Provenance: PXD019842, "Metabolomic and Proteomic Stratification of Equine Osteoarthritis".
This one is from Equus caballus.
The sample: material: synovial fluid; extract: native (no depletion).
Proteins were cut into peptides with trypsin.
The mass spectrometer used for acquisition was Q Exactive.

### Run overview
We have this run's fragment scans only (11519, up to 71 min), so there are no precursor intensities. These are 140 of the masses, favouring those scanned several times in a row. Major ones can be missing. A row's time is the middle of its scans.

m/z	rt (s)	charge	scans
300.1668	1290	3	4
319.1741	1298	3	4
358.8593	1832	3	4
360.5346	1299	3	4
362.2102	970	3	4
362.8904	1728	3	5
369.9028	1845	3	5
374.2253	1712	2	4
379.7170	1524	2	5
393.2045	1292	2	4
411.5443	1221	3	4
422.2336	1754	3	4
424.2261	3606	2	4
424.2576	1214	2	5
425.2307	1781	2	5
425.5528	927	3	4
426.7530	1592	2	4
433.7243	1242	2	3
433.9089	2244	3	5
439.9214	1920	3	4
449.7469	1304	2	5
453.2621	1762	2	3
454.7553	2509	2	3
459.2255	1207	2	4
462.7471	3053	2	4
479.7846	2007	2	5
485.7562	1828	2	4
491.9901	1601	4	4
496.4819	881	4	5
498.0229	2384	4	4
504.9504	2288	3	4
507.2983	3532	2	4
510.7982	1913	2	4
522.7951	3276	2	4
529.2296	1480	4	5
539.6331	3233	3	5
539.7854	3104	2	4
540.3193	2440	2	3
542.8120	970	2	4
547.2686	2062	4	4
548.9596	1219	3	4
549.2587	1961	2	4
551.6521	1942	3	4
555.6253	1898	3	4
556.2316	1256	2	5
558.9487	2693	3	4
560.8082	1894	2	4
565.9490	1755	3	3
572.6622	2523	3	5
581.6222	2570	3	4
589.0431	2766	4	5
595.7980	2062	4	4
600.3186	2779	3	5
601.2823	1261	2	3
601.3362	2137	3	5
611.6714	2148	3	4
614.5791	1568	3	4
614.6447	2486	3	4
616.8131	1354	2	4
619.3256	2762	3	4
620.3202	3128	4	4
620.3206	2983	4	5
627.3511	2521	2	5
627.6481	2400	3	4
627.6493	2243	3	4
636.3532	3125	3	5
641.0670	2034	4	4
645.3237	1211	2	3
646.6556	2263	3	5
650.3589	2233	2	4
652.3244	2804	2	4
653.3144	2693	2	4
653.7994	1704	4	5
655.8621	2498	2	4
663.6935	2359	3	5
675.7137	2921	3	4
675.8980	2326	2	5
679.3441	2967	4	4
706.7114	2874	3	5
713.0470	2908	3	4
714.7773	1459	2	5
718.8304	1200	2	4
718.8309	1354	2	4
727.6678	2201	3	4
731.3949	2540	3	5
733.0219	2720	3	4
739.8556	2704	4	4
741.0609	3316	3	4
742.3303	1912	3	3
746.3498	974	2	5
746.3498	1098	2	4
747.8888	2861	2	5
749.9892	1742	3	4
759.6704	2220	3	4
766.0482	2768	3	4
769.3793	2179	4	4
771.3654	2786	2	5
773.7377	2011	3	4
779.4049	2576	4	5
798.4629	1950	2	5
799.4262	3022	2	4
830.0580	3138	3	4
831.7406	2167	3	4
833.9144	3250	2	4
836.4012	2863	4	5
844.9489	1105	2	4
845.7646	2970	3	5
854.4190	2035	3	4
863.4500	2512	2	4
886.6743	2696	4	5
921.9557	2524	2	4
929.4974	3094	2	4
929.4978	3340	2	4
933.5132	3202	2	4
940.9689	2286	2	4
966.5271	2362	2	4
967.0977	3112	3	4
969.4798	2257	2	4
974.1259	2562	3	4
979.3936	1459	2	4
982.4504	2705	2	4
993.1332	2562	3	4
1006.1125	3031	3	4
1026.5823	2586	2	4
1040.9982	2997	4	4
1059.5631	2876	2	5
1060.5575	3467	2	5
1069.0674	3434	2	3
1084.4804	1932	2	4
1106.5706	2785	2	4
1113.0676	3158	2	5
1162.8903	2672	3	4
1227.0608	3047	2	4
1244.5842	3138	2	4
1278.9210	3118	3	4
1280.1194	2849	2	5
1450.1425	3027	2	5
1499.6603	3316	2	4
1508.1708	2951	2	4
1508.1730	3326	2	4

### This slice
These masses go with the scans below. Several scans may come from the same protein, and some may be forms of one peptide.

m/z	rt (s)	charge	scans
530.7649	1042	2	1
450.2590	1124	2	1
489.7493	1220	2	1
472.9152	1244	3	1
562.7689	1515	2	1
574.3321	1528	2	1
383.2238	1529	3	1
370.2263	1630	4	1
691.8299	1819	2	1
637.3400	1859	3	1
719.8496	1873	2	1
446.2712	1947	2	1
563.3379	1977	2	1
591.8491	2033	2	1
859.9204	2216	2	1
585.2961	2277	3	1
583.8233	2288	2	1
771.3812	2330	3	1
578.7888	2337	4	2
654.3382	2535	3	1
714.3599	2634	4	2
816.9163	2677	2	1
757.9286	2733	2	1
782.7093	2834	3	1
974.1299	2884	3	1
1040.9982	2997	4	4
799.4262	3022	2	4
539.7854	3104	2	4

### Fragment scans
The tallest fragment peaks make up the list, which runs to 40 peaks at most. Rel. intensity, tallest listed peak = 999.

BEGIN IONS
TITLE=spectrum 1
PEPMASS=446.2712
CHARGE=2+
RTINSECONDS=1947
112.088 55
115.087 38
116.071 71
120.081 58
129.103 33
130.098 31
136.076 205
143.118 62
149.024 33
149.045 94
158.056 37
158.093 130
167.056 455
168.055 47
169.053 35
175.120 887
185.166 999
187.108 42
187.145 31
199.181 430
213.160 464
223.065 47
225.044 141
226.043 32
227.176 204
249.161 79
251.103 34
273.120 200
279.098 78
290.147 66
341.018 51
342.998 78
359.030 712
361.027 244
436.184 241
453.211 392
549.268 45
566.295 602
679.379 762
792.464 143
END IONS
Peak annotations: 175.120 y1 +R, 290.147 y2 +D, 566.295 y4 +YI, 679.379 y5 +I, 213.160 b2 +IV, 158.093 y1-NH3, 273.120 y2-NH3, 549.268 y4-NH3, 185.166 a2, 112.088 imm(R-NH3), 136.076 imm(Y)
Matches:
1) IVIYIDR (tentative)
2) LVLYIDR (tentative)
The sequence fits with Ile and with Leu.

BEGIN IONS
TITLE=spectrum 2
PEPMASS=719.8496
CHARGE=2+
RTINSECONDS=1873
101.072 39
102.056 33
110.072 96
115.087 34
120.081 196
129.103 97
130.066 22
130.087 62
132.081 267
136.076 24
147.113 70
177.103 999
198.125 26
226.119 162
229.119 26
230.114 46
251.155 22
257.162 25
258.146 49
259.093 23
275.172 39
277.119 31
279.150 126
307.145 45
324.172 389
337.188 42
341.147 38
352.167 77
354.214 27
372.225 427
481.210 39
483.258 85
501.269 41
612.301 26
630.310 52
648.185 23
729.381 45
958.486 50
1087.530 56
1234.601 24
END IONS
Peak annotations: 147.113 y1 +K, 275.172 y2 +Q, 372.225 y3 +P, 501.269 y4 +E, 630.310 y5 +E, 729.381 y6 +V, 958.486 y8 +TQ, 1087.530 y9 +E, 1234.601 y10 +F, 352.167 b2 +(cam)-FF, 481.210 b3 +E, 129.103 y1-H2O, 130.087 y1-NH3, 257.162 y2-H2O, 258.146 y2-NH3, 354.214 y3-H2O, 483.258 y4-H2O, 612.301 y5-H2O, 307.145 y5-NH3²⁺, 177.103 a1, 324.172 a2, 198.125 int(PQ-CO), 226.119 int(PQ), 229.119 int(VE), 230.114 int(TQ), 259.093 int(EE), 277.119 int(FE), 101.072 imm(Q), 102.056 imm(E), 120.081 imm(F)
Matches:
1) (cam)-FFETQVEEPQK (fairly confident)

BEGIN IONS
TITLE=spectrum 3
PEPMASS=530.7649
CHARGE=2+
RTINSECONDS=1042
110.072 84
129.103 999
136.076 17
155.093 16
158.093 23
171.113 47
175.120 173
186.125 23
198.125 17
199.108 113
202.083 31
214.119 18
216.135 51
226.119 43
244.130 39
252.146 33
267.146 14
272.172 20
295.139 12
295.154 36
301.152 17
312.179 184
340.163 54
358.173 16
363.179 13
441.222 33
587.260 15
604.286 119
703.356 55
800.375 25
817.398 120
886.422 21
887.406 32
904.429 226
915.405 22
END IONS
Peak annotations: 175.120 y1 +R, 312.179 y2 +H, 441.222 y3 +E, 604.286 y4 +Y, 703.356 y5 +V, 817.398 y6 +N, 904.429 y7 +S, 244.130 b2 +(cam)-VS, 358.173 b3 +N, 158.093 y1-NH3, 295.154 y2-NH3, 587.260 y4-NH3, 800.375 y6-NH3, 887.406 y7-NH3, 226.119 b2-H2O, 340.163 b3-H2O, 129.103 a1, 216.135 a2, 186.125 int(NV-CO), 202.083 int(SN), 214.119 int(NV), 301.152 int(SNV), 110.072 imm(H), 136.076 imm(Y)
Matches:
1) (cam)-VSNVYEHR (fairly confident)

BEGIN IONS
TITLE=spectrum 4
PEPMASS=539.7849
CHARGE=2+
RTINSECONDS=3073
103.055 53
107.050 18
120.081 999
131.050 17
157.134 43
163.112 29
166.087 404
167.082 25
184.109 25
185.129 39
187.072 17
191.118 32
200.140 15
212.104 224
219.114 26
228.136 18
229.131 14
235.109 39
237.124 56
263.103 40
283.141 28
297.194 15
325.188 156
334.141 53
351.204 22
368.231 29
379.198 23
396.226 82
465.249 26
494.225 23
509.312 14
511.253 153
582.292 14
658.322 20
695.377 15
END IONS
Peak annotations: 166.087 y1 +F, 237.124 y2 +A, 185.129 b2 +IA, 396.226 b4 +PN, 509.312 b5 +L, 695.377 b7 +AD, 219.114 y2-H2O, 379.198 b4-NH3, 157.134 a2, 368.231 a4, 184.109 int(PN-CO), 187.072 int(AD), 200.140 int(NL-CO), 212.104 int(PN), 228.136 int(NL), 235.109 int(DF-CO), 263.103 int(DF), 283.141 int(APN), 325.188 int(PNL), 334.141 int(ADF), 511.253 int(PNLAD), 658.322 int(PNLADF), 120.081 imm(F)
Matches:
1) IAPNLADFAF (confident)

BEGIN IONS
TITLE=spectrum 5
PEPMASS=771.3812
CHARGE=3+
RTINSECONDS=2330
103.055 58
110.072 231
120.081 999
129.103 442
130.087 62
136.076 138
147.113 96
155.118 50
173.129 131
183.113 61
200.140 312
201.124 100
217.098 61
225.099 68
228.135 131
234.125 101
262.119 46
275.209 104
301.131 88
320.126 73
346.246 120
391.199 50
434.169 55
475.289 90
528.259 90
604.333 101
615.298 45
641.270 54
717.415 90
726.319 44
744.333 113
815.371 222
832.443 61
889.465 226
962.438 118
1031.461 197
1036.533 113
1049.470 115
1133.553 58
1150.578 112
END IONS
Peak annotations: 147.113 y1 +K, 275.209 y2 +K, 346.246 y3 +A, 475.289 y4 +E, 604.333 y5 +E, 717.415 y6 +I, 832.443 y7 +D, 889.465 y8 +G, 1036.533 y9 +F, 1150.578 y10 +N, 228.135 b2 +NL, 391.199 b3 +Y, 528.259 b4 +H, 744.333 b6 +SE, 815.371 b7 +A, 962.438 b8 +F, 1049.470 b9 +S, 129.103 y1-H2O, 130.087 y1-NH3, 1133.553 y10-NH3, 726.319 b6-H2O, 1031.461 b9-H2O, 200.140 a2, 173.129 int(SI-CO), 183.113 int(SI-H2O), 201.124 int(SI), 225.099 int(HS), 234.125 int(NF-CO), 262.119 int(NF), 301.131 int(YH), 320.126 int(FGD), 434.169 int(NFGD), 110.072 imm(H), 120.081 imm(F), 136.076 imm(Y)
Matches:
1) NLYHSEAFSINFGDIEEAKK (confident)

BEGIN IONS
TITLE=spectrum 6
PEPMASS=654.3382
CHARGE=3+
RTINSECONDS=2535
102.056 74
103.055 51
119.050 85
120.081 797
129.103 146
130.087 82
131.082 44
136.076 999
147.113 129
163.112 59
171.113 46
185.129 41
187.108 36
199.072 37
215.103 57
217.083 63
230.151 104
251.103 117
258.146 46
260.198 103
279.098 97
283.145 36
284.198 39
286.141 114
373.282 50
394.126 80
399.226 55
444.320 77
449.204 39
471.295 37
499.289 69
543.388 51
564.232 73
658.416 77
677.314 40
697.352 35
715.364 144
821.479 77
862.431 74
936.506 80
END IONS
Peak annotations: 147.113 y1 +K, 260.198 y2 +I, 373.282 y3 +L, 444.320 y4 +A, 543.388 y5 +V, 658.416 y6 +D, 821.479 y7 +Y, 936.506 y8 +D, 499.289 b5, 715.364 b7 +SE, 862.431 b8 +F, 129.103 y1-H2O, 130.087 y1-NH3, 697.352 b7-H2O, 471.295 a5, 171.113 int(GI), 185.129 int(AL), 187.108 int(DV-CO), 199.072 int(SE-H2O), 215.103 int(DV), 217.083 int(SE), 251.103 int(YD-CO), 258.146 int(GIS), 279.098 int(YD), 284.198 int(VAL), 286.141 int(DVA), 394.126 int(DYD), 399.226 int(DVAL), 449.204 int(YDVA), 102.056 imm(E), 120.081 imm(F), 136.076 imm(Y)
Matches:
1) KAEGISEFYDYDVALIK (confident)

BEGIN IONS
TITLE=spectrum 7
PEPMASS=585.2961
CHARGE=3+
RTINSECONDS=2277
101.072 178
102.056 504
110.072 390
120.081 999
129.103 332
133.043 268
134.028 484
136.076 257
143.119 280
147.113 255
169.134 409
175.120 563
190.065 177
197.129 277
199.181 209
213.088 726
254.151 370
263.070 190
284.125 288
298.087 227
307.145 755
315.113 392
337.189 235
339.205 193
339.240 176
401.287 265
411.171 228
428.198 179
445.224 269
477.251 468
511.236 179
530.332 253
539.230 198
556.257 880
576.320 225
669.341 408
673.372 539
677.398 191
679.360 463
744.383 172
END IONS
Peak annotations: 147.113 y1 +K, 307.145 y2 +C(cam), 477.251 y4 +GI, 576.320 y5 +V, 673.372 y6 +P, 337.189 y6²⁺, 315.113 b2 +(cam)-C(cam)P, 428.198 b3 +L, 556.257 b4 +Q, 669.341 b5 +L, 129.103 y1-H2O, 539.230 b4-NH3, 190.065 a1, 254.151 int(PVG), 284.125 int(PDA), 339.205 int(PLQ), 101.072 imm(Q), 102.056 imm(E), 133.043 imm(C(cam))
Matches:
1) (cam)-C(cam)PLQLPDAEPVGIC(cam)K (tentative)

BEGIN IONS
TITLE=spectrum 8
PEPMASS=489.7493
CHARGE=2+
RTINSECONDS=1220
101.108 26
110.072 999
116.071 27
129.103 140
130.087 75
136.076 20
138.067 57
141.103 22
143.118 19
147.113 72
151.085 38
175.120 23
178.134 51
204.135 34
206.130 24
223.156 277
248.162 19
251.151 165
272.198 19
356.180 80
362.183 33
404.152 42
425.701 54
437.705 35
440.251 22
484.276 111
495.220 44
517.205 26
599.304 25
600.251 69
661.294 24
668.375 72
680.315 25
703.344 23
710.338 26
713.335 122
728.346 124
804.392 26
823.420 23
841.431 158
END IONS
Peak annotations: 147.113 y1 +K, 248.162 y2 +T, 599.304 y5 +D(na)TL, 728.346 y6 +E, 841.431 y7 +L, 251.151 b2 +HL, 517.205 b4 +ED(na), 129.103 y1-H2O, 130.087 y1-NH3, 710.338 y6-H2O, 823.420 y7-H2O, 362.183 b3-H2O, 223.156 a2, 101.108 imm(K), 110.072 imm(H)
Matches:
1) HLEDTLTK with a sodium ion in place of a proton (+21.982 Da) (unlocalised) (fairly confident)

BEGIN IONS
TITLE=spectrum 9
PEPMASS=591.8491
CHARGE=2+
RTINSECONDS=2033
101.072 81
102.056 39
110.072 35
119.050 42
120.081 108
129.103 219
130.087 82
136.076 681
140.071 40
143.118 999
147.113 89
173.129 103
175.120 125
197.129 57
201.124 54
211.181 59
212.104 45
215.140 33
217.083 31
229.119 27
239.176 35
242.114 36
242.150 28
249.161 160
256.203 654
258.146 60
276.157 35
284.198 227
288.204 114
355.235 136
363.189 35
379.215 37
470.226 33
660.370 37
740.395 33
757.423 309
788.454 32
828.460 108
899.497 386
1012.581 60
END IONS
Peak annotations: 175.120 y1 +R, 288.204 y2 +L, 660.370 y6, 757.423 y7 +P, 379.215 y7²⁺, 828.460 y8 +A, 899.497 y9 +A, 1012.581 y10 +L, 284.198 b2 +(cam)-LL, 355.235 b3 +A, 740.395 y7-NH3, 143.118 a1, 256.203 a2, 201.124 int(VE-CO), 229.119 int(VE), 242.114 int(PGS), 470.226 int(PGSVE), 102.056 imm(E)
Matches:
1) (cam)-LLAAPGSVELR (fairly confident)

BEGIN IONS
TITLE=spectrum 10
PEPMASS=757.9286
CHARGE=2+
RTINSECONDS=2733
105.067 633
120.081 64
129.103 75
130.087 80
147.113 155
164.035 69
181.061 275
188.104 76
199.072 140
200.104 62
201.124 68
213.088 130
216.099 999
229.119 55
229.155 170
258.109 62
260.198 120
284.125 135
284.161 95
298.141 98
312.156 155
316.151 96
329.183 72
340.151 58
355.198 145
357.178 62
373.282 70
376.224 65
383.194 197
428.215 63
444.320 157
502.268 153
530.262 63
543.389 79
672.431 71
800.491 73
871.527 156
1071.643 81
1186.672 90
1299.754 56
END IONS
Peak annotations: 147.113 y1 +K, 260.198 y2 +L, 373.282 y3 +L, 444.320 y4 +A, 543.389 y5 +V, 672.431 y6 +E, 800.491 y7 +Q, 871.527 y8 +A, 1071.643 y10 +SL, 1186.672 y11 +D, 1299.754 y12 +L, 216.099 b2 +SQ, 329.183 b3 +L, 129.103 y1-H2O, 130.087 y1-NH3, 199.072 b2-NH3, 312.156 b3-NH3, 188.104 a2, 200.104 int(AQ), 201.124 int(SL), 229.119 int(LD), 258.109 int(QE), 298.141 int(LDS-H2O), 316.151 int(LDS), 357.178 int(QLD), 428.215 int(AQEV)
Matches:
1) SQLDSLAQEVALLK (confident)

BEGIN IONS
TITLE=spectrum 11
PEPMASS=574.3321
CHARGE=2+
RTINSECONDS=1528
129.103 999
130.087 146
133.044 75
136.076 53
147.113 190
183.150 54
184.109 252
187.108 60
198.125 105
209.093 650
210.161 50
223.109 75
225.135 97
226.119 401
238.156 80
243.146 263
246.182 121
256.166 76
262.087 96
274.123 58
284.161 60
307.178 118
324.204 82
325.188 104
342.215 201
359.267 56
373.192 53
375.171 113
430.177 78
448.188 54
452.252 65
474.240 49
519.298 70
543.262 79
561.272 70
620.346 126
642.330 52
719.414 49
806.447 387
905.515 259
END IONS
Peak annotations: 147.113 y1 +K, 246.182 y2 +V, 359.267 y3 +L, 519.298 y4 +C(cam), 620.346 y5 +T, 719.414 y6 +V, 806.447 y7 +S, 905.515 y8 +V, 243.146 b2 +NK, 342.215 b3 +V, 129.103 y1-H2O, 130.087 y1-NH3, 225.135 b2-H2O, 226.119 b2-NH3, 324.204 b3-H2O, 325.188 b3-NH3, 187.108 int(VS), 262.087 int(TC(cam)), 274.123 int(C(cam)L), 373.192 int(C(cam)LV), 375.171 int(TC(cam)L), 448.188 int(SVTC(cam)), 474.240 int(VTC(cam)L), 133.044 imm(C(cam))
Matches:
1) NKVSVTC(cam)LVK (confident)

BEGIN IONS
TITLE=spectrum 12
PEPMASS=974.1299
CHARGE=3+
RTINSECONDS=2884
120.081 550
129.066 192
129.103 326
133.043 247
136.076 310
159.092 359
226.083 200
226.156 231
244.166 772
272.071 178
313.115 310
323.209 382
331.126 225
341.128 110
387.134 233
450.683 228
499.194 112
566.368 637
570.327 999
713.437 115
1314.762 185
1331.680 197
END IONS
Peak annotations: 244.166 y2 +PK, 129.103 y1-H2O, 226.156 y2-H2O, 120.081 imm(F)
Matches:
1) KGAAEEAELEDSDDEEKPVKQDDFPK selected as M+1 (tentative)

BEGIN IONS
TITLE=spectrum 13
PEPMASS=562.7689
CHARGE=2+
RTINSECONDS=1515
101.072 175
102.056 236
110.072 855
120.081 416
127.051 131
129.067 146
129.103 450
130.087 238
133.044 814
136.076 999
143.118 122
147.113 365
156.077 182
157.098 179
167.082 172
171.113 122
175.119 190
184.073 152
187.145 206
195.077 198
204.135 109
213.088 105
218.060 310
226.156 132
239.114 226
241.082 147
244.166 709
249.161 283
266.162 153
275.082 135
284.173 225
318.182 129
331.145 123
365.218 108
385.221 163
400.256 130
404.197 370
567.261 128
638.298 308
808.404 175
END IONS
Peak annotations: 147.113 y1 +K, 244.166 y2 +P, 404.197 y3 +C(cam), 567.261 y4 +Y, 638.298 y5 +A, 808.404 y7 +GI, 157.098 b2 +VG, 130.087 y1-NH3, 226.156 y2-H2O, 129.103 a2, 275.082 int(GC(cam)G), 331.145 int(C(cam)GI), 133.044 imm(C(cam)), 136.076 imm(Y)
Matches:
1) VGC(cam)GIAYC(cam)PK (confident)

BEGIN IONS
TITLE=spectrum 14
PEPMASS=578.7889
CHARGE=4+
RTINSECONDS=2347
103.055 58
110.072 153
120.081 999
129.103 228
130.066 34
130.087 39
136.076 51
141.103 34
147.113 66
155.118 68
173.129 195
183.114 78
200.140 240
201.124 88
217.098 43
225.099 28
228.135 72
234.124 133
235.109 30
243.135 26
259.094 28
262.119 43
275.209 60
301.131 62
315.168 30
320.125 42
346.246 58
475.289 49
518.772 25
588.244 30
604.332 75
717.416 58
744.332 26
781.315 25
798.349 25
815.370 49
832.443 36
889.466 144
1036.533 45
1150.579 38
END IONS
Same neutral mass as scan 5, at another charge and at about the same time. Recurring here: scan 5's y3, y4, y5, y6, y7, y8, y9 and y10.
Peak annotations: 147.113 y1 +K, 275.209 y2 +K, 346.246 y3 +A, 475.289 y4 +E, 604.332 y5 +E, 717.416 y6 +I, 832.443 y7 +D, 889.466 y8 +G, 1036.533 y9 +F, 518.772 y9²⁺, 1150.579 y10 +N, 228.135 b2 +NL, 744.332 b6, 815.370 b7 +A, 129.103 y1-H2O, 130.087 y1-NH3, 200.140 a2, 173.129 int(SI-CO), 183.114 int(SI-H2O), 201.124 int(SI), 217.098 int(FS-H2O), 225.099 int(HS), 234.124 int(NF-CO), 235.109 int(FS), 243.135 int(IE), 259.094 int(EE), 262.119 int(NF), 301.131 int(YH), 315.168 int(SIN), 320.125 int(FGD), 110.072 imm(H), 120.081 imm(F), 136.076 imm(Y)
Matches:
1) NLYHSEAFSINFGDIEEAKK (confident)

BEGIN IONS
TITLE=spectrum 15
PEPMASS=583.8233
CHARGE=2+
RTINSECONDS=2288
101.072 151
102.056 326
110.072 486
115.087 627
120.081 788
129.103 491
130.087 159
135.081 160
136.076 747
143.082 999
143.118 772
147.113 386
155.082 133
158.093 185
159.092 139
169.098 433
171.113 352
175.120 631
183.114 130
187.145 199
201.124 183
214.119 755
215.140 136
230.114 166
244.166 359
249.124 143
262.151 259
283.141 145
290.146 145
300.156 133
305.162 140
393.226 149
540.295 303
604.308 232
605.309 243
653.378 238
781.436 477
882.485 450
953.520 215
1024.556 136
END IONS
Peak annotations: 175.120 y1 +R, 393.226 y3 +AF, 540.295 y4 +F, 653.378 y5 +I, 781.436 y7 +GA, 882.485 y8 +T, 953.520 y9 +A, 1024.556 y10 +A, 143.082 b2 +AA, 214.119 b3 +A, 158.093 y1-NH3, 305.162 y2-NH3, 115.087 a2, 230.114 int(ATG), 120.081 imm(F)
Matches:
1) AAAATGAIFAFR (confident)

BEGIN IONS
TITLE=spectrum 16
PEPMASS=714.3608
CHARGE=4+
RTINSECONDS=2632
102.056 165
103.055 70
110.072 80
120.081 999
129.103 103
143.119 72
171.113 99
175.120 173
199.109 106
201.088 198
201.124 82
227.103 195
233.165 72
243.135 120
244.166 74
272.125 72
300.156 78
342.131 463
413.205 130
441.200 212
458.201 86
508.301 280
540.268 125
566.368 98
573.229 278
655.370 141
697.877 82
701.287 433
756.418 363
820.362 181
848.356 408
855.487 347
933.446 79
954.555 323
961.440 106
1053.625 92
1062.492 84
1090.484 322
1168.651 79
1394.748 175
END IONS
Peak annotations: 175.120 y1 +R, 508.301 y4 +PVH, 655.370 y5 +F, 756.418 y6 +T, 855.487 y7 +V, 954.555 y8 +V, 1053.625 y9 +V, 1168.651 y10 +D, 1394.748 y12 +PE, 697.877 y12²⁺, 458.201 b4, 573.229 b5 +D, 701.287 b6 +Q, 848.356 b7 +F, 961.440 b8 +L, 1090.484 b9 +E, 820.362 a7, 933.446 a8, 1062.492 a9, 143.119 int(VA-CO), 171.113 int(VA), 199.109 int(PE-CO), 201.088 int(AE), 201.124 int(VT), 227.103 int(PE), 243.135 int(LE), 272.125 int(AEA), 300.156 int(EVA), 342.131 int(PED), 441.200 int(PEDV), 540.268 int(PEDVV), 102.056 imm(E), 110.072 imm(H), 120.081 imm(F)
Matches:
1) REGDDQFLEVAEAPEDVVVTFPVHR (confident)

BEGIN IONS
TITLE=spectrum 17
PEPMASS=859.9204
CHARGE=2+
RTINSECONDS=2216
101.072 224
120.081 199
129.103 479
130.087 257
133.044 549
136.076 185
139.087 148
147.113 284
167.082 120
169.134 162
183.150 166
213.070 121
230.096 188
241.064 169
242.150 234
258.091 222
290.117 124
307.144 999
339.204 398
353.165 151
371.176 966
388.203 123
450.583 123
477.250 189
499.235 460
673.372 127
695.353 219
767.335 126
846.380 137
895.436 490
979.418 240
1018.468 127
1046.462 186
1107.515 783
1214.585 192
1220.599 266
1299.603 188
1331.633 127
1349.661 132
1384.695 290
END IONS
Peak annotations: 147.113 y1 +K, 307.144 y2 +C(cam), 477.250 y4 +GI, 673.372 y6 +PV, 1107.515 y10, 1220.599 y11 +L, 258.091 b2 +C(cam)P, 371.176 b3 +L, 499.235 b4 +Q, 895.436 b8, 1046.462 b9 +E(na), 1299.603 b12 +PVG, 129.103 y1-H2O, 130.087 y1-NH3, 290.117 y2-NH3, 1331.633 y12-NH3, 353.165 b3-H2O, 133.044 a1, 230.096 a2, 1018.468 a9, 242.150 int(LQ), 339.204 int(PLQ), 101.072 imm(Q)
Matches:
1) C(cam)PLQLPDAEPVGIC(cam)K with a sodium ion in place of a proton (+21.982 Da); the site is not settled (fairly confident)

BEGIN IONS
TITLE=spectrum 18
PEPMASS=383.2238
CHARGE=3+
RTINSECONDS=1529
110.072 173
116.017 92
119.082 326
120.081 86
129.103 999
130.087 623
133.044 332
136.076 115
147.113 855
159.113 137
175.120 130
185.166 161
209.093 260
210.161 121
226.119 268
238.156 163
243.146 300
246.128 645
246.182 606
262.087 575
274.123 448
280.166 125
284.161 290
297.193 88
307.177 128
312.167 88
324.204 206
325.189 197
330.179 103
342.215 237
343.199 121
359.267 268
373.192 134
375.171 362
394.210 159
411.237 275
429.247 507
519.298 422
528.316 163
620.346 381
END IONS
The same neutral mass as scan 11, at another charge and at about the same time. The peaks in common include scan 11's b2, b3, y1, y2, y3, y4 and y5.
Peak annotations: 147.113 y1 +K, 246.182 y2 +V, 359.267 y3 +L, 519.298 y4 +C(cam), 620.346 y5 +T, 243.146 b2 +NK, 342.215 b3 +V, 429.247 b4 +S, 528.316 b5 +V, 129.103 y1-H2O, 130.087 y1-NH3, 226.119 b2-NH3, 324.204 b3-H2O, 325.189 b3-NH3, 411.237 b4-H2O, 246.128 int(C(cam)L-CO), 262.087 int(TC(cam)), 274.123 int(C(cam)L), 373.192 int(C(cam)LV), 375.171 int(TC(cam)L), 133.044 imm(C(cam))
Matches:
1) NKVSVTC(cam)LVK (confident)

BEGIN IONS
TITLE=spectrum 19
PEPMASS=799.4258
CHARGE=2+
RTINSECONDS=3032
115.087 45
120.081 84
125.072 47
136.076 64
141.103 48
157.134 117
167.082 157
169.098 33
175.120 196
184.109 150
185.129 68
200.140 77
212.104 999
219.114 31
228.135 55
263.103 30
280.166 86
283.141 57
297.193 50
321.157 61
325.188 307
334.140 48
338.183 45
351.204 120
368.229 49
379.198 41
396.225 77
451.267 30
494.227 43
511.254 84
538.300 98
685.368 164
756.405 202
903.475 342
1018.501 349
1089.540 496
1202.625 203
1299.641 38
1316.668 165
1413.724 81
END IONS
Relative to scan 4, this peptide measures about 519.28 Da heavier. Recurring here: scan 4's b2 and b4. Shifted by that mass: scan 4's y1 to 685.368 (y5 here), y2 to 756.405 (y6 here).
Peak annotations: 175.120 y1 +R, 338.183 y2 +Y, 451.267 y3 +L, 538.300 y4 +S, 685.368 y5 +F, 756.405 y6 +A, 903.475 y7 +F, 1018.501 y8 +D, 1089.540 y9 +A, 1202.625 y10 +L, 1316.668 y11 +N, 1413.724 y12 +P, 185.129 b2 +IA, 396.225 b4 +PN, 321.157 y2-NH3, 1299.641 y11-NH3, 379.198 b4-NH3, 157.134 a2, 368.229 a4, 141.103 int(AP-CO), 169.098 int(AP), 184.109 int(PN-CO), 200.140 int(NL-CO), 212.104 int(PN), 219.114 int(FA), 228.135 int(NL), 263.103 int(DF), 283.141 int(APN), 325.188 int(PNL), 334.140 int(ADF), 511.254 int(FSLY), 120.081 imm(F), 136.076 imm(Y)
Matches:
1) IAPNLADFAFSLYR (confident)

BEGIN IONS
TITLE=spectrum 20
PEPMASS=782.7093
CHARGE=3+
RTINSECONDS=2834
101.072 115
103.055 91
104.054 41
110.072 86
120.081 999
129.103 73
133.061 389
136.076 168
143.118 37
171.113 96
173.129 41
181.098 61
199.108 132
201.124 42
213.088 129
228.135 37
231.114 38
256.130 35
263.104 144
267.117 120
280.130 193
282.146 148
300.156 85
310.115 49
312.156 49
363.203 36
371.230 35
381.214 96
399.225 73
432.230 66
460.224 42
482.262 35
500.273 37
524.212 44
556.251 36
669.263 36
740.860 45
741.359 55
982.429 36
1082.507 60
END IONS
Peak annotations: 133.061 y1 +N, 280.130 y2 +F, 199.108 b2 +TP, 300.156 b3 +T, 399.225 b4 +V, 500.273 b5 +T, 740.860 b14²⁺, 263.104 y2-NH3, 181.098 b2-H2O, 282.146 b3-H2O, 381.214 b4-H2O, 482.262 b5-H2O, 741.359 b7-H2O, 171.113 a2, 371.230 a4, 173.129 int(TV-CO), 201.124 int(TV), 213.088 int(PD), 228.135 int(VQ), 310.115 int(GHD), 312.156 int(PDV), 460.224 int(VTC(cam)V), 101.072 imm(Q), 110.072 imm(H), 120.081 imm(F)
Matches:
1) TPTVTC(cam)VVVDVGHDFPDVQFN (fairly confident)

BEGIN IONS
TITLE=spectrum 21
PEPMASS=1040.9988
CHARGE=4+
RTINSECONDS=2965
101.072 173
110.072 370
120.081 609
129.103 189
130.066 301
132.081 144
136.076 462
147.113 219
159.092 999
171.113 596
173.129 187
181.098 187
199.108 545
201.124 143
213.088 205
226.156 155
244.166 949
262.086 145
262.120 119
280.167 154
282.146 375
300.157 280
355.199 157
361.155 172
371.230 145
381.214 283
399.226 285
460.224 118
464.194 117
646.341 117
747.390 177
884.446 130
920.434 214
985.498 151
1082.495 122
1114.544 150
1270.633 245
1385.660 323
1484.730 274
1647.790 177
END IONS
Against scan 20, this peptide measures about 1814.86 Da heavier. The peaks in common include that scan's b2, b3 and b4.
Peak annotations: 147.113 y1 +K, 244.166 y2 +P, 646.341 y6, 747.390 y7 +T, 884.446 y8 +H, 985.498 y9 +T, 1114.544 y10 +E, 1270.633 y12 +GV, 1385.660 y13 +D, 1484.730 y14 +V, 1647.790 y15 +Y, 199.108 b2 +TP, 300.157 b3 +T, 399.226 b4 +V, 920.434 b17²⁺, 129.103 y1-H2O, 226.156 y2-H2O, 355.199 y3-H2O, 181.098 b2-H2O, 282.146 b3-H2O, 381.214 b4-H2O, 171.113 a2, 371.230 a4, 173.129 int(TV-CO), 201.124 int(TV), 213.088 int(PD), 262.086 int(TC(cam)), 262.120 int(FN), 361.155 int(VTC(cam)), 460.224 int(VTC(cam)V), 464.194 int(NWY), 101.072 imm(Q), 110.072 imm(H), 120.081 imm(F), 136.076 imm(Y), 159.092 imm(W)
Matches:
1) TPTVTC(cam)VVVDVGHDFPDVQFNWYVDGVETHTATTEPK (fairly confident)

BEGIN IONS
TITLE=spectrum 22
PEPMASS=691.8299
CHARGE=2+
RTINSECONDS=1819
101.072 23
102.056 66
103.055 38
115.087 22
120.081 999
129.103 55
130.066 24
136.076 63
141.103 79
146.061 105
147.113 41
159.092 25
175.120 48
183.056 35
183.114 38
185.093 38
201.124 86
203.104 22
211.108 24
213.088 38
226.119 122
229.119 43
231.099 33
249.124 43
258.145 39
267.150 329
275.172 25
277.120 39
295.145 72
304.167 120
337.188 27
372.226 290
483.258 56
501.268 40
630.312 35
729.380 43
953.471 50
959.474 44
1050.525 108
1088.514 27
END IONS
Against scan 2, the neutral mass is about 56.04 Da lighter. Recurring here: scan 2's y1, y2, y3, y4, y5 and y6.
Peak annotations: 147.113 y1 +K, 275.172 y2 +Q, 372.226 y3 +P, 501.268 y4 +E, 630.312 y5 +E, 729.380 y6 +V, 959.474 y8 +TQ(deam), 1088.514 y9 +E, 295.145 b2 +FF, 129.103 y1-H2O, 258.145 y2-NH3, 483.258 y4-H2O, 267.150 a2, 201.124 int(Q(deam)V-CO), 203.104 int(ET-CO), 213.088 int(ET-H2O), 226.119 int(PQ), 229.119 int(Q(deam)V), 231.099 int(ET), 249.124 int(FE-CO), 277.120 int(FE), 101.072 imm(Q), 102.056 imm(E), 120.081 imm(F)
Matches:
1) FFETQ(deam)VEEPQK (confident)

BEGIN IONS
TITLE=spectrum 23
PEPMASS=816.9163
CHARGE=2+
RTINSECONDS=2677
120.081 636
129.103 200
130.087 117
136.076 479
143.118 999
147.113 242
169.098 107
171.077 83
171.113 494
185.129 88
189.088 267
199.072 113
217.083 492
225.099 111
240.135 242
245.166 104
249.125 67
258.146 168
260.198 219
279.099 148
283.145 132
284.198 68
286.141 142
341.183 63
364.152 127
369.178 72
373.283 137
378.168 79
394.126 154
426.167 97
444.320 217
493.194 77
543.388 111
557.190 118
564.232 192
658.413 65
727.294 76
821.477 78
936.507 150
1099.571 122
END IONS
Against scan 6, this peptide measures about 328.17 Da lighter. Shared peaks include that scan's y1, y2, y3, y4, y5, y6, y7 and y8. Shifted by that mass: that scan's b5 to 171.113 (b2 here).
Peak annotations: 147.113 y1 +K, 260.198 y2 +I, 373.283 y3 +L, 444.320 y4 +A, 543.388 y5 +V, 658.413 y6 +D, 821.477 y7 +Y, 936.507 y8 +D, 1099.571 y9 +Y, 171.113 b2 +GI, 258.146 b3 +S, 129.103 y1-H2O, 130.087 y1-NH3, 240.135 b3-H2O, 369.178 b4-H2O, 143.118 a2, 185.129 int(AL), 189.088 int(SE-CO), 199.072 int(SE-H2O), 217.083 int(SE), 279.099 int(YD), 284.198 int(VAL), 286.141 int(DVA), 364.152 int(SEF), 378.168 int(YDV), 394.126 int(DYD), 426.167 int(FYD), 493.194 int(DYDV), 557.190 int(YDYD), 120.081 imm(F), 136.076 imm(Y)
Matches:
1) GISEFYDYDVALIK (confident)

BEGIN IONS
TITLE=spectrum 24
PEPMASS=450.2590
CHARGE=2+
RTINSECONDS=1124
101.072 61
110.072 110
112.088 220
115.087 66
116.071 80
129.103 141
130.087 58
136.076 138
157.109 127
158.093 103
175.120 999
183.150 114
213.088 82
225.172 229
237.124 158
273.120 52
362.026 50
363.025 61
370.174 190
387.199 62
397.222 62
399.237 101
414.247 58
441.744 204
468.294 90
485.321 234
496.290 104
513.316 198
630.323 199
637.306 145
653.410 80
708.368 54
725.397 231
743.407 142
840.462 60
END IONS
Peak annotations: 175.120 y1 +R, 387.199 y3 +PD, 630.323 y6 +SGV, 743.407 y7 +L, 414.247 b4, 513.316 b5 +V, 725.397 b7 +PD, 157.109 y1-H2O, 158.093 y1-NH3, 273.120 y2-NH3, 370.174 y3-NH3, 397.222 b4-NH3, 496.290 b5-NH3, 708.368 b7-NH3, 485.321 a5, 441.744 precursor-NH3²⁺, 213.088 int(PD), 112.088 imm(R-NH3)
Matches:
1) RLSGVPDR (confident)

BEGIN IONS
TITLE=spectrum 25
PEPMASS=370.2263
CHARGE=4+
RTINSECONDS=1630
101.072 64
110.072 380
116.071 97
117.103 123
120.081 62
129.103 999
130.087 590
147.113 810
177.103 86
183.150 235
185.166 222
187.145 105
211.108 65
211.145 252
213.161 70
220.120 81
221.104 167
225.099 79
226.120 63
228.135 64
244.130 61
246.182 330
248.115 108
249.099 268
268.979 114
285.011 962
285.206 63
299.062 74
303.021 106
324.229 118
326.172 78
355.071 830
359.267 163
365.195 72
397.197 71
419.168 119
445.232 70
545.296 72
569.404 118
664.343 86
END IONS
Peak annotations: 147.113 y1 +K, 246.182 y2 +V, 359.267 y3 +I, 569.404 y5 +PL, 285.206 y5²⁺, 228.135 b2 +VQ, 365.195 b3 +H, 129.103 y1-H2O, 130.087 y1-NH3, 211.108 b2-NH3, 324.229 int(PLI), 326.172 int(DPL), 101.072 imm(Q), 110.072 imm(H)
Matches:
1) VQHSTLKDPLIVK (confident)

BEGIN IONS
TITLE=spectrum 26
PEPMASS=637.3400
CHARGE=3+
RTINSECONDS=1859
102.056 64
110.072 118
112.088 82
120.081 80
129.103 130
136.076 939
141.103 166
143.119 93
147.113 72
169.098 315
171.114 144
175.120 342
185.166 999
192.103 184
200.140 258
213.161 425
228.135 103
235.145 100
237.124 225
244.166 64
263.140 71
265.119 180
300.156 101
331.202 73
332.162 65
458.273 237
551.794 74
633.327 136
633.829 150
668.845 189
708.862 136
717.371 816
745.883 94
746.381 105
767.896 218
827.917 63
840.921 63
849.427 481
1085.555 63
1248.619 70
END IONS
Peak annotations: 175.120 y1 +R, 458.273 y4 +PVS, 551.794 y9²⁺, 633.327 y10²⁺ +Y, 668.845 y11²⁺ +A, 717.371 y12²⁺ +P, 767.896 y13²⁺ +T, 849.427 y14²⁺ +Y, 213.161 b2 +IV, 1085.555 y9-NH3, 1248.619 y10-NH3, 708.862 y12-NH3²⁺, 840.921 y14-NH3²⁺, 185.166 a2, 141.103 int(PA-CO), 169.098 int(PA), 235.145 int(VY-CO), 237.124 int(YT-CO), 263.140 int(VY), 265.119 int(YT), 332.162 int(PAY), 112.088 imm(R-NH3), 136.076 imm(Y), 633.829 y10²⁺ iso1
Matches:
1) IVYTPAYNC(cam)TLRPVSR (confident)

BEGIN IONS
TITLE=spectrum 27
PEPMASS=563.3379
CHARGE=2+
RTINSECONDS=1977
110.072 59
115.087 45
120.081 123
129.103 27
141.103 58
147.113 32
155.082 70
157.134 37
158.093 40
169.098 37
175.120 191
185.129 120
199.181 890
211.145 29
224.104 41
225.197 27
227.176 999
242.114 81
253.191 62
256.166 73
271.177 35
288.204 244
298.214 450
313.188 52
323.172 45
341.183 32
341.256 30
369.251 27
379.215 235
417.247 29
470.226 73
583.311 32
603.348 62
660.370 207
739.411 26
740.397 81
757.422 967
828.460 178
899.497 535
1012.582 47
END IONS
Compared with scan 9, this peptide measures about 57.02 Da lighter. The peaks in common include scan 9's y1, y2, y6, y7, y7²⁺, y8, y9 and y10. Moved by the same mass: that scan's b2 to 227.176, b3 to 298.214.
Peak annotations: 175.120 y1 +R, 288.204 y2 +L, 417.247 y3 +E, 603.348 y5 +SV, 660.370 y6 +G, 757.422 y7 +P, 379.215 y7²⁺, 828.460 y8 +A, 899.497 y9 +A, 1012.582 y10 +L, 227.176 b2 +LL, 298.214 b3 +A, 369.251 b4 +A, 158.093 y1-NH3, 271.177 y2-NH3, 739.411 y7-H2O, 740.397 y7-NH3, 199.181 a2, 341.256 a4, 141.103 int(AP-CO), 155.082 int(PG), 157.134 int(LA-CO), 169.098 int(AP), 185.129 int(LA), 224.104 int(PGS-H2O), 242.114 int(PGS), 256.166 int(LAA), 341.183 int(PGSV), 470.226 int(PGSVE), 583.311 int(PGSVEL)
Matches:
1) LLAAPGSVELR (confident)

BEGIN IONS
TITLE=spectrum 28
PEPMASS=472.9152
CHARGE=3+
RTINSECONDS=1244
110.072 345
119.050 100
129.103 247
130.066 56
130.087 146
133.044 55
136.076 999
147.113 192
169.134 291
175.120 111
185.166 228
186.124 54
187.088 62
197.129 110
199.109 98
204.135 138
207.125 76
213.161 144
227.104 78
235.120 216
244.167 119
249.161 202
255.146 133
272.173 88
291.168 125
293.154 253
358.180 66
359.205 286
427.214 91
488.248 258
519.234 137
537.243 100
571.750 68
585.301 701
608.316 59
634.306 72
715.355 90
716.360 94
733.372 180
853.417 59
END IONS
Peak annotations: 175.120 y1 +R, 272.173 y2 +P, 359.205 y3 +S, 488.248 y4 +E, 585.301 y5 +P, 293.154 y5²⁺, 197.129 b2 +PV, 733.372 b8, 255.146 y2-NH3, 715.355 b8-H2O, 358.180 b8-H2O²⁺, 169.134 a2, 199.109 int(PE-CO), 207.125 int(PH-CO), 227.104 int(PE), 235.120 int(PH), 537.243 int(PHGTGS), 110.072 imm(H)
Matches:
1) PVPHGTGSVPESPR (confident)

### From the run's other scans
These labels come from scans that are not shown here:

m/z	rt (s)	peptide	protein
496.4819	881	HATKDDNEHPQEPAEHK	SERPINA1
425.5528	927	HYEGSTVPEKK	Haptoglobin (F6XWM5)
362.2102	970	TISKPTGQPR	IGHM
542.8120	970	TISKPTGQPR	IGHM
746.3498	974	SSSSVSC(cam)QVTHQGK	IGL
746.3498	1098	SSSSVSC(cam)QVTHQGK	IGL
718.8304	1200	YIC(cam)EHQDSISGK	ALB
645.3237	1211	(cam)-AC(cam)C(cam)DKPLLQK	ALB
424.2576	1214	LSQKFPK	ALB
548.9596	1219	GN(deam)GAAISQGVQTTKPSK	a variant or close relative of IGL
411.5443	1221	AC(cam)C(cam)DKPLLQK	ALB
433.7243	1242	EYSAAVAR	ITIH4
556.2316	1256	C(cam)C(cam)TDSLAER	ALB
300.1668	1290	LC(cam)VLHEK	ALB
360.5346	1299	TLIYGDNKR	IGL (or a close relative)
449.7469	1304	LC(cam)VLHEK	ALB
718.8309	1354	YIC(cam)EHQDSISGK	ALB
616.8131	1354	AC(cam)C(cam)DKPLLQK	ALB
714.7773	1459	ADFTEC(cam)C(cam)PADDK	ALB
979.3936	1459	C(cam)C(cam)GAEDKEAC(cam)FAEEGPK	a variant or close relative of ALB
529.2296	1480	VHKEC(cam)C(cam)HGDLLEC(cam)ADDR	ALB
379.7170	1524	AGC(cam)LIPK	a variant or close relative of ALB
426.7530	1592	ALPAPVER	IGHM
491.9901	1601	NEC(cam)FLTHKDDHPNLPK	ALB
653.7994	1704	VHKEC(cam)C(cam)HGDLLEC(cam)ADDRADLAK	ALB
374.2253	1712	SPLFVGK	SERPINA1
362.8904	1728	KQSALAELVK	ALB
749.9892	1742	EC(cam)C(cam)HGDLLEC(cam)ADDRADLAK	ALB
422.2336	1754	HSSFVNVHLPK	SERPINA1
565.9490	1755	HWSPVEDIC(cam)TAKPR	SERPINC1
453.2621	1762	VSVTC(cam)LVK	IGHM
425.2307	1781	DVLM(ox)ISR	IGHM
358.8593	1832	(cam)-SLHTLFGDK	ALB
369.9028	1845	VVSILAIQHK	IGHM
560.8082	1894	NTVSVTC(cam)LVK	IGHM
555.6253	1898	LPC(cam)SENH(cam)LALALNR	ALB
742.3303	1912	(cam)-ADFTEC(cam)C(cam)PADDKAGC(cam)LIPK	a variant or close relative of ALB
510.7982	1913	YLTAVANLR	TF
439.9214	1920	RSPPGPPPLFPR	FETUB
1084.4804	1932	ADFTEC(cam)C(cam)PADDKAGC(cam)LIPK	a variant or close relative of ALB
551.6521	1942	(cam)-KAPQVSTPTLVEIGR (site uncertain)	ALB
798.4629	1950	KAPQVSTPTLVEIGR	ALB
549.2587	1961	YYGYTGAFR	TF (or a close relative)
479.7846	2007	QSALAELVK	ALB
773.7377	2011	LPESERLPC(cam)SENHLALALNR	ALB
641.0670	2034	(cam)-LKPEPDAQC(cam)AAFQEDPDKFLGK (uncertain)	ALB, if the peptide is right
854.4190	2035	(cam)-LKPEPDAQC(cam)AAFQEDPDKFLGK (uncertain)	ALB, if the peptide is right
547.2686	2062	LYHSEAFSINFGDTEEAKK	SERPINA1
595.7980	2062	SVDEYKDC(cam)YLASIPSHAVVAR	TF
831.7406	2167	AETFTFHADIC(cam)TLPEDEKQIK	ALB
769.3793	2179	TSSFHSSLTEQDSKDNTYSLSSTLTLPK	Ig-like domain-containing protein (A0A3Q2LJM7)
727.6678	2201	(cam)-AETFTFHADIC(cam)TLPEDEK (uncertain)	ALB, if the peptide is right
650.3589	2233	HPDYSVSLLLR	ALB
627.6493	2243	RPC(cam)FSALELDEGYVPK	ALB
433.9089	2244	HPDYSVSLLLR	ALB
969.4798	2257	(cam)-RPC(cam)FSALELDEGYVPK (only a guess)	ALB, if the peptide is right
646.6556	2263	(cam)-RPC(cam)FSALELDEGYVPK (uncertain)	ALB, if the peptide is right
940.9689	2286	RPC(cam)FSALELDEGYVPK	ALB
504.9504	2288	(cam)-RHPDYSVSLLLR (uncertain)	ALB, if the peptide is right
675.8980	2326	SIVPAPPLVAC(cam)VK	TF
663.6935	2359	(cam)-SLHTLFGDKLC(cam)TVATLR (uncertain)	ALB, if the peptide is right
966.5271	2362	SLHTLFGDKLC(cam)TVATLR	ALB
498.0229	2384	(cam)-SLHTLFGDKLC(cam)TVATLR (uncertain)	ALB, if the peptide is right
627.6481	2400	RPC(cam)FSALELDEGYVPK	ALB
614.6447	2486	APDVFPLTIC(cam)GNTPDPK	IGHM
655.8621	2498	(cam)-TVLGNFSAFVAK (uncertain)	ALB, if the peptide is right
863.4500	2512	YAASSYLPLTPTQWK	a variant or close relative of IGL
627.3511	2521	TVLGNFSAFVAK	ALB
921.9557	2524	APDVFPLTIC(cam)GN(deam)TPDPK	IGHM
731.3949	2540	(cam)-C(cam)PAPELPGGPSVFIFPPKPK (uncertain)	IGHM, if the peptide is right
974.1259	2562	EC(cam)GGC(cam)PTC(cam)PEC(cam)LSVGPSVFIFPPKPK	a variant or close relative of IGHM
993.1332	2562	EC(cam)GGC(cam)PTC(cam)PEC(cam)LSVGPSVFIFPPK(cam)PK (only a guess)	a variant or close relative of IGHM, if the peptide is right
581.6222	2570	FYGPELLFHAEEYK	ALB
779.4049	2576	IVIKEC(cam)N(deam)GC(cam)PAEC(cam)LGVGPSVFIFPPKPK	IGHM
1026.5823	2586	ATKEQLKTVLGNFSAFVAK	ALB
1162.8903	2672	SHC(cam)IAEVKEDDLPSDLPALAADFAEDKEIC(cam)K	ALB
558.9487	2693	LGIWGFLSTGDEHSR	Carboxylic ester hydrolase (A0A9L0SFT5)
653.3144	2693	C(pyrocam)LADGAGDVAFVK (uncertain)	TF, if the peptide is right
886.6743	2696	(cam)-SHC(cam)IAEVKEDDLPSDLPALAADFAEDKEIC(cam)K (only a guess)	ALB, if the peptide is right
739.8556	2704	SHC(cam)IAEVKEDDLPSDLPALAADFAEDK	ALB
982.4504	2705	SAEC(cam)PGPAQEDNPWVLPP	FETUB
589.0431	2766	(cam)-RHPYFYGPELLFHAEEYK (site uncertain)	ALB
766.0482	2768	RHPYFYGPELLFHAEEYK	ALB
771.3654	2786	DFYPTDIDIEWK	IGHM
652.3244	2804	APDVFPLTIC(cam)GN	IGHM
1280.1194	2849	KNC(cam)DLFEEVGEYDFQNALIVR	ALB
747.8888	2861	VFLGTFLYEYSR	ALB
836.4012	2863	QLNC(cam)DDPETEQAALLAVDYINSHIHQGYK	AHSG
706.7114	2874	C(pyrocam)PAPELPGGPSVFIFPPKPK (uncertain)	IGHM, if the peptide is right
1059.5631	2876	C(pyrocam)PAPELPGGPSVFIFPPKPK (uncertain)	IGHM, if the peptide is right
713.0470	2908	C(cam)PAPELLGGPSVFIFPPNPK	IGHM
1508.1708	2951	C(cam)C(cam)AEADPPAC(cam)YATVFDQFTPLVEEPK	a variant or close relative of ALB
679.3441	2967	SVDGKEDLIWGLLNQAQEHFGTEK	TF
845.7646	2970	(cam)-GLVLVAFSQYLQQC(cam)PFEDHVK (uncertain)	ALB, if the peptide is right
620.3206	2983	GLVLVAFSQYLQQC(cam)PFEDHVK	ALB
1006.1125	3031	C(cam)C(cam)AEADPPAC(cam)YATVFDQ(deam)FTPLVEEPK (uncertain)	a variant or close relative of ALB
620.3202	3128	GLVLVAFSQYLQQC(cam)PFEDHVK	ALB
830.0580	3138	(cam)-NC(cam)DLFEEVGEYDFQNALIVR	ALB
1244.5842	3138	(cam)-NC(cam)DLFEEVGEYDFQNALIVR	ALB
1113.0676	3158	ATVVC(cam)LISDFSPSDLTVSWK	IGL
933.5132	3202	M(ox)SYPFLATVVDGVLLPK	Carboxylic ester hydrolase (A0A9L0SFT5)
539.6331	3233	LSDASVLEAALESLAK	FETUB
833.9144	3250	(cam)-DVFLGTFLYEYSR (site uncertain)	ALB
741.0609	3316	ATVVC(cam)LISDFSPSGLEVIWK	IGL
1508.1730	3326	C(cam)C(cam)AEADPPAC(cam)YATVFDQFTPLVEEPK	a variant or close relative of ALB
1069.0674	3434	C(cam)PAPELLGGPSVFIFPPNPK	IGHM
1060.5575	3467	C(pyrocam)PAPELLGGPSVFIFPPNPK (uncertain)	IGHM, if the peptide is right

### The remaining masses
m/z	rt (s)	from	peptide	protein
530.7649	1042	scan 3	(cam)-VSNVYEHR	FETUB
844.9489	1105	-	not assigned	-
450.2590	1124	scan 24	RLSGVPDR	Immunoglobulin V-set domain-containing protein (A0A5F5PZ33)
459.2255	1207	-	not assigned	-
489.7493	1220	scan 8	HLEDTLTK plus a sodium ion in place of a proton (+21.982 Da), site not determined	SERPINA1
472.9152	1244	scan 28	PVPHGTGSVPESPR	FGA
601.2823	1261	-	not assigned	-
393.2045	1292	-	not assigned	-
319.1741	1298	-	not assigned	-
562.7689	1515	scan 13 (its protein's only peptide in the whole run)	VGC(cam)GIAYC(cam)PK	CRISP3 (rests on one peptide)
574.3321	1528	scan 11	NKVSVTC(cam)LVK	IGHM
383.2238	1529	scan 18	NKVSVTC(cam)LVK	IGHM
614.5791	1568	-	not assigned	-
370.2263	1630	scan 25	VQHSTLKDPLIVK	B2M
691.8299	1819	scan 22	FFETQ(deam)VEEPQK	FETUB
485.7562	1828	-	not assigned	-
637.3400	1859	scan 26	IVYTPAYNC(cam)TLRPVSR	FETUB
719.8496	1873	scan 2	(cam)-FFETQVEEPQK	FETUB
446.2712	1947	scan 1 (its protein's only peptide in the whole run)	IVIYIDR (I or L uncertain)	TFIP11 (rests on one peptide)
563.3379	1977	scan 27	LLAAPGSVELR	A2M
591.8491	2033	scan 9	(cam)-LLAAPGSVELR	A2M
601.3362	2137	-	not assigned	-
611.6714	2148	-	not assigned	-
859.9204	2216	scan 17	C(cam)PLQLPDAEPVGIC(cam)K + a sodium ion in place of a proton (+21.982 Da) (site open)	FETUB
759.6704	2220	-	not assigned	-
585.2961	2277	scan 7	(cam)-C(cam)PLQLPDAEPVGIC(cam)K (uncertain)	FETUB, if the peptide is right
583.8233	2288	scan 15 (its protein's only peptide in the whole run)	AAAATGAIFAFR	SERPINA5 (rests on one peptide)
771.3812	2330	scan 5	NLYHSEAFSINFGDIEEAKK	a variant or close relative of SERPINA1
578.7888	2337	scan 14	NLYHSEAFSINFGDIEEAKK	a variant or close relative of SERPINA1
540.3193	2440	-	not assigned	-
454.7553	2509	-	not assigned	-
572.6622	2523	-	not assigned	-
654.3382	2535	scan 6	KAEGISEFYDYDVALIK	CFB
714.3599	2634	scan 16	REGDDQFLEVAEAPEDVVVTFPVHR	A1BG
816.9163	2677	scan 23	GISEFYDYDVALIK	CFB
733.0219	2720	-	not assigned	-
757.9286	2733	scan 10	SQLDSLAQEVALLK	CLEC3B
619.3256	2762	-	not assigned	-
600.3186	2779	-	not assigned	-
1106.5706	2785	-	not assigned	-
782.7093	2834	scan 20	TPTVTC(cam)VVVDVGHDFPDVQFN	IGHM
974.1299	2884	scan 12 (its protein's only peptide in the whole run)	KGAAEEAELEDSDDEEKPVKQDDFPK selected as M+1 (uncertain)	TFIP11, if the peptide is right (rests on one peptide)
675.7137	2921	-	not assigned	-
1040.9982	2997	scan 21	TPTVTC(cam)VVVDVGHDFPDVQFNWYVDGVETHTATTEPK	IGHM
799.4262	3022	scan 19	IAPNLADFAFSLYR	SERPINA1
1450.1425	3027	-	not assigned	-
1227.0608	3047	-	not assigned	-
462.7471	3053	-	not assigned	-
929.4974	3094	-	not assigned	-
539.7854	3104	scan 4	IAPNLADFAF	SERPINA1
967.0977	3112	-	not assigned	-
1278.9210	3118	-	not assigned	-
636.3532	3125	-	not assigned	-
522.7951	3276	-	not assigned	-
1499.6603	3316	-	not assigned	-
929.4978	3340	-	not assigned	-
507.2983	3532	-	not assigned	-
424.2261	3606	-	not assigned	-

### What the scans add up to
- Scans 2, 3, 17, 22 and 26: 4 peptides of Fetuin B (FETUB, F6RRV1). These scans cover residues 72-79, 133-148, 230-244 and 262-272 of its 371 residues. Scan 7 may belong here too.
- Scans 4, 5, 8, 14 and 19: 4 peptides of Serpin family A member 1 (SERPINA1, A0A5F5PRE7) or of its close relatives.
- Scans 6 and 23: 2 peptides of Complement factor B (CFB, A0A3Q2IDD2). These scans cover residues 565-581 of its 768 residues.
- Scans 11, 18, 20 and 21: 3 peptides of Immunoglobulin heavy constant mu (IGHM, A0A5F5PLA4). These scans cover residues 263-299 and 368-377 of its 525 residues.